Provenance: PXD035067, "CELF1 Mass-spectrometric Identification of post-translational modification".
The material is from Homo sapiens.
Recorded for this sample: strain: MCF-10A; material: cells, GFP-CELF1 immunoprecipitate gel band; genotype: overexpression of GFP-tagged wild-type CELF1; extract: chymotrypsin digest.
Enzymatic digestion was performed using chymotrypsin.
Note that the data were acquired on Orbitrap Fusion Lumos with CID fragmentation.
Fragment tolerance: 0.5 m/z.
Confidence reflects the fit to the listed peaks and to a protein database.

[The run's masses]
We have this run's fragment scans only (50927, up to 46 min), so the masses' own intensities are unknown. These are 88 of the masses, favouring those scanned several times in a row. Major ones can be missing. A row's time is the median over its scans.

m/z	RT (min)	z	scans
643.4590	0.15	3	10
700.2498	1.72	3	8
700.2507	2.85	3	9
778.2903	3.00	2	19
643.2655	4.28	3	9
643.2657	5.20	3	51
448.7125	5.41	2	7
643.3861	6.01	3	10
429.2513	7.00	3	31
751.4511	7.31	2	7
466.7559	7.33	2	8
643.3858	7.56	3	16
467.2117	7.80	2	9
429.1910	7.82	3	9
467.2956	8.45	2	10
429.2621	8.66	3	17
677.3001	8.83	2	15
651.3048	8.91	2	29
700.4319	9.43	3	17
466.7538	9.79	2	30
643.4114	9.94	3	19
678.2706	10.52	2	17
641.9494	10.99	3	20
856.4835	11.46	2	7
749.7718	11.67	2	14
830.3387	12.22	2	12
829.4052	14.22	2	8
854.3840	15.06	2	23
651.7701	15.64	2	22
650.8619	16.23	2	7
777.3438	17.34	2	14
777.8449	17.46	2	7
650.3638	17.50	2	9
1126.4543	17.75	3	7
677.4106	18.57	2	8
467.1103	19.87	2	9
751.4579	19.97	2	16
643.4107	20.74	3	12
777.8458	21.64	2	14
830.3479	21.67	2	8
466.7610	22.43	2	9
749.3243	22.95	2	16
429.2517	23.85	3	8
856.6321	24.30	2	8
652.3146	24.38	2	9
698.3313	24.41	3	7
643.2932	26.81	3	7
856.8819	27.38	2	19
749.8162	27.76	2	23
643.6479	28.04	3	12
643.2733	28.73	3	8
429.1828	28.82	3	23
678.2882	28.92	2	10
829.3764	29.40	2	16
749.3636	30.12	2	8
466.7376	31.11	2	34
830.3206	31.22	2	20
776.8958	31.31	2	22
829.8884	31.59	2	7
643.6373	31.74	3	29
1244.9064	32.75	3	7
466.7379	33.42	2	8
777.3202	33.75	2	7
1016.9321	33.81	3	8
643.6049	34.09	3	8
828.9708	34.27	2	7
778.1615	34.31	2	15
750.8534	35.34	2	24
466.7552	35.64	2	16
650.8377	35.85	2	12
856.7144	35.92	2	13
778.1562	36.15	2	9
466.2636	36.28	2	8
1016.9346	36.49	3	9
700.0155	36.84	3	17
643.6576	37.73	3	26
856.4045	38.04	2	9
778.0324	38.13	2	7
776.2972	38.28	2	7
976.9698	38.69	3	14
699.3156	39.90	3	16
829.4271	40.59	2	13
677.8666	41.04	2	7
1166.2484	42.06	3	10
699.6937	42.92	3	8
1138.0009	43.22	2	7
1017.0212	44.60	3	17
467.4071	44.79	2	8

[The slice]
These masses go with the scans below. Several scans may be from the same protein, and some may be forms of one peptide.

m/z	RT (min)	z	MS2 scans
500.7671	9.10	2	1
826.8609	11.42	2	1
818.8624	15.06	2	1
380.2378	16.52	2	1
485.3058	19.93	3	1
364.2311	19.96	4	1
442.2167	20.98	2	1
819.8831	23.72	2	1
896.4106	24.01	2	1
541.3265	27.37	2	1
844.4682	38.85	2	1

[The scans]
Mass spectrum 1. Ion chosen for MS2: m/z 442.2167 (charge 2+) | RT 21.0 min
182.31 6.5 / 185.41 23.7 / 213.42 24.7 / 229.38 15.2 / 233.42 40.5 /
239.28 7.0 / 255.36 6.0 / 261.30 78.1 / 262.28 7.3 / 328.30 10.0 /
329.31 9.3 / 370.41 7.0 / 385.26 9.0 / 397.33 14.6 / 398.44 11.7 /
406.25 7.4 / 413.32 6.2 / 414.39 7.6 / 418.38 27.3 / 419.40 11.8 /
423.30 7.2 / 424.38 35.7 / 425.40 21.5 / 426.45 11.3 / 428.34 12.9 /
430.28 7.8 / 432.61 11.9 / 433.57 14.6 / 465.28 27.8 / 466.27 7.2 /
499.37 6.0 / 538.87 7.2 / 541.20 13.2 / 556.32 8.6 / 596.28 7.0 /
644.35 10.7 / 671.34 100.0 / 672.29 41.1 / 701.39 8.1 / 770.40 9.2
Matched peaks:
| m/z | ion |
|---|---|
| 255.36 | y2 |
| 328.30 | b3 |
| 370.41 | y3 |
| 433.57 | prec-H2O++ |
| 556.32 | y4 |
| 671.34 | y5 |
| 672.29 | y5 isotope |
| 770.40 | y6 |
Proposed sequence: IVDWDVH
Certainty: good

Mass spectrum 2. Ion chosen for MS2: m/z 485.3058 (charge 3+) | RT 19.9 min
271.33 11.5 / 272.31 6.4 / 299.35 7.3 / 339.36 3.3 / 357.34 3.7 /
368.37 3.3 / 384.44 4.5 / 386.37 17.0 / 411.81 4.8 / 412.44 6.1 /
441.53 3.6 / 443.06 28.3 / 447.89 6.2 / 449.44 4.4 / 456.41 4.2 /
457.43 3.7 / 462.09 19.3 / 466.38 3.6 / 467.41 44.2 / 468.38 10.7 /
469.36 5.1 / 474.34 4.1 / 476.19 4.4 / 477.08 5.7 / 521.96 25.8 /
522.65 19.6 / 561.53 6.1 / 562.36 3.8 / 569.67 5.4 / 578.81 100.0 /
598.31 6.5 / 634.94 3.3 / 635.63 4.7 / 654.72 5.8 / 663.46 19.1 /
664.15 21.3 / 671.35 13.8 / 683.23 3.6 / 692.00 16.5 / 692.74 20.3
Matched peaks:
| m/z | ion |
|---|---|
| 271.33 | a4 |
| 299.35 | b4 |
| 386.37 | y11+++ |
| 412.44 | b5 |
| 443.06 | y13+++ |
| 462.09 | y14+++ |
| 477.08 | b11++ |
| 521.96 | y10++ |
| 578.81 | y11++ |
| 663.46 | y13++ |
| 692.00 | y14++ |
Proposed sequence: AGGIIGVKGAKIKEL
Certainty: firm

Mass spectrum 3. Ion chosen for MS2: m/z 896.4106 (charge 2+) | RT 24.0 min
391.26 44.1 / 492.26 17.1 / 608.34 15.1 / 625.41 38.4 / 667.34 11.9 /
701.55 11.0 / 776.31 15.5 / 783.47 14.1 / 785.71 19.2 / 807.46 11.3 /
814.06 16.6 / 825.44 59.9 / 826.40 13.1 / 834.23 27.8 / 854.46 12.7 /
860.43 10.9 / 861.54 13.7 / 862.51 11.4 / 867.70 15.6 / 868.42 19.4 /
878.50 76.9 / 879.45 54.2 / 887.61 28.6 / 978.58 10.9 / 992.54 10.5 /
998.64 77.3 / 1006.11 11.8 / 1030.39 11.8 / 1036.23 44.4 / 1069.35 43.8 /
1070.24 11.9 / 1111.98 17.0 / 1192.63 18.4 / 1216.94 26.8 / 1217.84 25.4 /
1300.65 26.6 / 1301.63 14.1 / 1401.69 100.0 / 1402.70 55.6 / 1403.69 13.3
Matched peaks:
| m/z | ion |
|---|---|
| 391.26 | y4 |
| 492.26 | y5 |
| 701.55 | b14++ |
| 807.46 | b8-H2O |
| 814.06 | b17++ |
| 825.44 | b8 |
| 826.40 | b8 isotope |
| 854.46 | a9 |
| 887.61 | prec-H2O++ |
| 1192.63 | y12 |
| 1300.65 | b13 |
| 1301.63 | b13 isotope |
| 1401.69 | b14 |
| 1402.70 | b14 isotope |
Proposed sequence: DALQGDPKGEM[+15.9949]AATPAGF
Certainty: good

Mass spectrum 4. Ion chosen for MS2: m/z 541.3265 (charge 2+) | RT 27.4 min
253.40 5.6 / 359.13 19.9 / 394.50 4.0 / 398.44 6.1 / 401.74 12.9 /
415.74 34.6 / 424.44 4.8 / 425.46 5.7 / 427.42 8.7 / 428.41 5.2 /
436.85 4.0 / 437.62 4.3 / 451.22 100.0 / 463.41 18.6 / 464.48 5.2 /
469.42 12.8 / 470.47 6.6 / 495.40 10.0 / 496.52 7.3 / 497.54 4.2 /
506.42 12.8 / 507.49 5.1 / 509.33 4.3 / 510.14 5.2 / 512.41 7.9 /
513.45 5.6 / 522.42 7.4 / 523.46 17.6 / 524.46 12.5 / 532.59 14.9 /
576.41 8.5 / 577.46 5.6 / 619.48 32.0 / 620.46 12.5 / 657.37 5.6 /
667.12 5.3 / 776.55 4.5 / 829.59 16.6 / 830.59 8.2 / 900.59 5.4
Matched peaks:
| m/z | ion |
|---|---|
| 415.74 | b7++ |
| 451.22 | b8++ |
| 463.41 | y4 |
| 464.48 | y4 isotope |
| 506.42 | b4 |
| 507.49 | b4 isotope |
| 532.59 | prec-H2O++ |
| 576.41 | y5 |
| 619.48 | b5 |
| 620.46 | b5 isotope |
| 829.59 | b7 |
| 830.59 | b7 isotope |
| 900.59 | b8 |
Proposed sequence: HRLVLPIAY
Certainty: firm

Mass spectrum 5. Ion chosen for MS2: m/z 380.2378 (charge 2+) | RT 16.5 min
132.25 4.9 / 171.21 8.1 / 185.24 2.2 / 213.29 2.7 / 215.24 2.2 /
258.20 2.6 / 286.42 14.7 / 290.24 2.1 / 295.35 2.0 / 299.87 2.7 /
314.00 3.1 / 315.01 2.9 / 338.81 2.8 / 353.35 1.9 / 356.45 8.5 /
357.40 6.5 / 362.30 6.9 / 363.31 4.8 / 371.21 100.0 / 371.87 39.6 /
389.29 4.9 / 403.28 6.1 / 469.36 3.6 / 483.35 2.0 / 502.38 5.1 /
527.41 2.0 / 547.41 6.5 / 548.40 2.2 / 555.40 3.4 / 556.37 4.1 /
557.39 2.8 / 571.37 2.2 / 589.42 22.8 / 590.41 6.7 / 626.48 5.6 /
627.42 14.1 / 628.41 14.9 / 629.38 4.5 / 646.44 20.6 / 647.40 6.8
Matched peaks:
| m/z | ion |
|---|---|
| 132.25 | y1 |
| 171.21 | b2 |
| 215.24 | y2-H2O |
| 258.20 | b3 |
| 286.42 | y5-H2O++ |
| 353.35 | b4-H2O |
| 389.29 | y3 |
| 502.38 | y4 |
| 527.41 | b5 |
| 571.37 | y5-H2O |
| 589.42 | y5 |
| 590.41 | y5 isotope |
| 628.41 | b6 |
| 646.44 | y6 |
| 647.40 | y6 isotope |
Proposed sequence: IGSLRTL
Certainty: firm

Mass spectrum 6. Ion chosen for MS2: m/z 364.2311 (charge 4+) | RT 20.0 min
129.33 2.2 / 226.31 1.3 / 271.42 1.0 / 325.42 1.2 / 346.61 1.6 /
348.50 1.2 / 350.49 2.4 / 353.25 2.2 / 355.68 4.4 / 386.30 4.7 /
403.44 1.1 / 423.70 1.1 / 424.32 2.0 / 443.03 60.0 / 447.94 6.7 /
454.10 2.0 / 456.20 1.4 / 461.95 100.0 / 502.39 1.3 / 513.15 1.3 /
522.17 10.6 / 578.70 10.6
The same neutral mass as scan 2, at another charge and at about the same time. Recurring here: that scan's y10++, y11++, y13+++ and y14+++.
Matched peaks:
| m/z | ion |
|---|---|
| 443.03 | y13+++ |
| 461.95 | y14+++ |
| 522.17 | y10++ |
| 578.70 | y11++ |
Proposed sequence: AGGIIGVKGAKIKEL
Certainty: firm

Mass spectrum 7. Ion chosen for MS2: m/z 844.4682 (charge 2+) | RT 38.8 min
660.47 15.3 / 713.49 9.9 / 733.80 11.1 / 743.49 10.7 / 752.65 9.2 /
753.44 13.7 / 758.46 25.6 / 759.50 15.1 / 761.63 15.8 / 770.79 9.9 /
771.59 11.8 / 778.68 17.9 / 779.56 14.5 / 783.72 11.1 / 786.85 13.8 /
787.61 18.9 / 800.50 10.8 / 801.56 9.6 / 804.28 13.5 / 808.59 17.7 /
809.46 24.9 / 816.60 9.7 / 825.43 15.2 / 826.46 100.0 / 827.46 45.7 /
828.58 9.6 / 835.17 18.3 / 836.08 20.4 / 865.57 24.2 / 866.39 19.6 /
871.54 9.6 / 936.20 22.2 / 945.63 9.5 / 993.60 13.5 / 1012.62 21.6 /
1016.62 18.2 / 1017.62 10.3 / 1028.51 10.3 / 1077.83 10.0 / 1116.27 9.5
Matched peaks:
| m/z | ion |
|---|---|
| 660.47 | y6 |
| 743.49 | b8 |
| 825.43 | b9-NH3 |
| 945.63 | y9 |
| 1016.62 | y10 |
| 1017.62 | y10 isotope |
| 1028.51 | b11 |
Proposed sequence: SNISAAKAVADAIRTSL
Certainty: good

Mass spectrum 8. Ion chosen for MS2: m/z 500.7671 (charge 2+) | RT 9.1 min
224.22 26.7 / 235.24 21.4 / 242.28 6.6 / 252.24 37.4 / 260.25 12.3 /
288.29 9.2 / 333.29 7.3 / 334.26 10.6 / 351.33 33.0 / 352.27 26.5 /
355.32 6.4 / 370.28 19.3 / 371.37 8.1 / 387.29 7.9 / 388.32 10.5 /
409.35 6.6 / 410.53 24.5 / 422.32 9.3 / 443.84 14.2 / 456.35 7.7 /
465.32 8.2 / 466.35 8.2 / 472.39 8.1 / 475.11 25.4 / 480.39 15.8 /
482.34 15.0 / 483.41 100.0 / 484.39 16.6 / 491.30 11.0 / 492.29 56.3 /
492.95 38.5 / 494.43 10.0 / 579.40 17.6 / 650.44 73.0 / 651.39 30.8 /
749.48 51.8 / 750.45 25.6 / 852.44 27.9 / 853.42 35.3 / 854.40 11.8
Matched peaks:
| m/z | ion |
|---|---|
| 224.22 | a2 |
| 235.24 | b2-NH3 |
| 252.24 | b2 |
| 333.29 | b3-H2O |
| 334.26 | b3-NH3 |
| 351.33 | b3 |
| 409.35 | y3 |
| 410.53 | b8++ |
| 422.32 | b4 |
| 443.84 | y8++ |
| 480.39 | y4 |
| 579.40 | y5 |
| 650.44 | y6 |
| 651.39 | y6 isotope |
| 749.48 | y7 |
| 750.45 | y7 isotope |
Proposed sequence: NHVAVAARY
Certainty: firm

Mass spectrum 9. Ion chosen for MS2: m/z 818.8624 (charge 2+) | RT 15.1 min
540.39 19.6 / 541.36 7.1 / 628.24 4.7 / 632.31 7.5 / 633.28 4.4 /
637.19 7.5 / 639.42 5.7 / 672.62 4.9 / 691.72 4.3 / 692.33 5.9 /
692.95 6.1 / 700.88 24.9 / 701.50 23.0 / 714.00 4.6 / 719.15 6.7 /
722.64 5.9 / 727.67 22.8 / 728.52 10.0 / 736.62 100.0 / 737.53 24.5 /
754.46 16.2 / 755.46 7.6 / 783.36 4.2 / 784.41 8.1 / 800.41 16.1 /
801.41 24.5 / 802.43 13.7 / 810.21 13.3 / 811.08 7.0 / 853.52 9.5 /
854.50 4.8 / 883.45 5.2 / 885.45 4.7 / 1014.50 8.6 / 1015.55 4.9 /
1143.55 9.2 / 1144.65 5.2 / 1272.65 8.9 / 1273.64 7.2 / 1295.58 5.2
Matched peaks:
| m/z | ion |
|---|---|
| 639.42 | b6 |
| 700.88 | b12++ |
| 736.62 | b13++ |
| 754.46 | b7 |
| 755.46 | b7 isotope |
| 810.21 | prec-H2O++ |
| 883.45 | y7 |
| 885.45 | b8 |
| 1014.50 | b9 |
| 1015.55 | b9 isotope |
| 1143.55 | b10 |
| 1144.65 | b10 isotope |
| 1272.65 | b11 |
| 1273.64 | b11 isotope |
| 1295.58 | y11 |
Proposed sequence: GKRPAEDMEEEQAF
Certainty: firm

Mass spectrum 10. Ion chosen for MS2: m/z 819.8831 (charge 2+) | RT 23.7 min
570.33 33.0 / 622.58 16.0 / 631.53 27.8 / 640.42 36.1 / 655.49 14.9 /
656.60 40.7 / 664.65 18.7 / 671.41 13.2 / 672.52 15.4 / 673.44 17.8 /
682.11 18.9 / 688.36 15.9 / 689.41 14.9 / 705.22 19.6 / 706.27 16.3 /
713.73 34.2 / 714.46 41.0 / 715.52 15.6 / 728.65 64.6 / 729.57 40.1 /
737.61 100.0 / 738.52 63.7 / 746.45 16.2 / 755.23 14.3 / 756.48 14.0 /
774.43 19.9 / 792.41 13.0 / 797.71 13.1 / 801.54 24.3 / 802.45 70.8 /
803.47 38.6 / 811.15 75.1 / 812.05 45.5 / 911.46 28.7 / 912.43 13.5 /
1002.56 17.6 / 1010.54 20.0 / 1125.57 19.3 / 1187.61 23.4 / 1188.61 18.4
Matched peaks:
| m/z | ion |
|---|---|
| 656.60 | y11++ |
| 713.73 | y12++ |
| 737.61 | b13++ |
| 774.43 | y7 |
| 811.15 | prec-H2O++ |
| 911.46 | y8 |
| 912.43 | y8 isotope |
| 1002.56 | b8 |
| 1010.54 | y9 |
| 1125.57 | y10 |
| 1187.61 | b10 |
| 1188.61 | b10 isotope |
Proposed sequence: IVDWDVHHGQGTQF
Certainty: firm

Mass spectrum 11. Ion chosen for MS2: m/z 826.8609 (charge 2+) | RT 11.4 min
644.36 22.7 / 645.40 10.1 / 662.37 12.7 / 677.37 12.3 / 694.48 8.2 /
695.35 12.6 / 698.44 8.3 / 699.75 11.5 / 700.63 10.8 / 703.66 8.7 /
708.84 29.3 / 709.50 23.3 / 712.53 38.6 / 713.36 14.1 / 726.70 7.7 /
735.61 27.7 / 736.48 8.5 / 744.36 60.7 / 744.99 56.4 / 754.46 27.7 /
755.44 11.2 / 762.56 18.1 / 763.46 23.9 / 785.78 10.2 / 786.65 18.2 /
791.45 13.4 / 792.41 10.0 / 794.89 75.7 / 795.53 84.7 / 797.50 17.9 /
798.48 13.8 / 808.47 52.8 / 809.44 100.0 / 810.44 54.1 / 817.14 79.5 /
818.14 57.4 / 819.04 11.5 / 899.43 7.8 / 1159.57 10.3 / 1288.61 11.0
Against scan 9, this peptide measures about 16.00 Da heavier. Shared peaks include scan 9's b7. Moved by the same mass, divided by the ion's charge: scan 9's b10 to 1159.57, b11 to 1288.61, b13++ to 744.36, y7 to 899.43.
Matched peaks:
| m/z | ion |
|---|---|
| 744.36 | b13++ |
| 754.46 | b7 |
| 755.44 | b7 isotope |
| 899.43 | y7 |
| 1159.57 | b10 |
| 1288.61 | b11 |
Proposed sequence: GKRPAEDM[+15.9949]EEEQAF
Certainty: good

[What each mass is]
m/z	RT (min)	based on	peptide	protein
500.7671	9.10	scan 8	NHVAVAARY	HDAC6
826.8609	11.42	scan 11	GKRPAEDM[+15.9949]EEEQAF	HNRNPK
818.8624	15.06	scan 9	GKRPAEDMEEEQAF	HNRNPK
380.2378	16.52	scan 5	IGSLRTL	HDAC6 (or a close relative)
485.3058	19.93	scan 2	AGGIIGVKGAKIKEL	HNRNPK
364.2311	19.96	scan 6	AGGIIGVKGAKIKEL	HNRNPK
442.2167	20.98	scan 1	IVDWDVH	HDAC6 (or a close relative)
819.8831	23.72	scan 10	IVDWDVHHGQGTQF	HDAC6
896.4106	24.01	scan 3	DALQGDPKGEM[+15.9949]AATPAGF	HDAC6
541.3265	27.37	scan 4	HRLVLPIAY	HDAC6
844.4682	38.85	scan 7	SNISAAKAVADAIRTSL	CCT4

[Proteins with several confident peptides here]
- Scans 1, 3, 4, 5, 8 and 10: 6 peptides of Protein deacetylase HDAC6 (HDAC6, Q9UBN7). These scans cover residues 229-237, 249-262, 346-363, 720-728 and 1050-1056 of its 1215 residues. 2 of the peptides could also come from a close relative.
- Scans 2, 6, 9 and 11: 2 peptides of Heterogeneous nuclear ribonucleoprotein K (HNRNPK, P61978). These scans cover residues 20-33 and 156-170 of its 463 residues.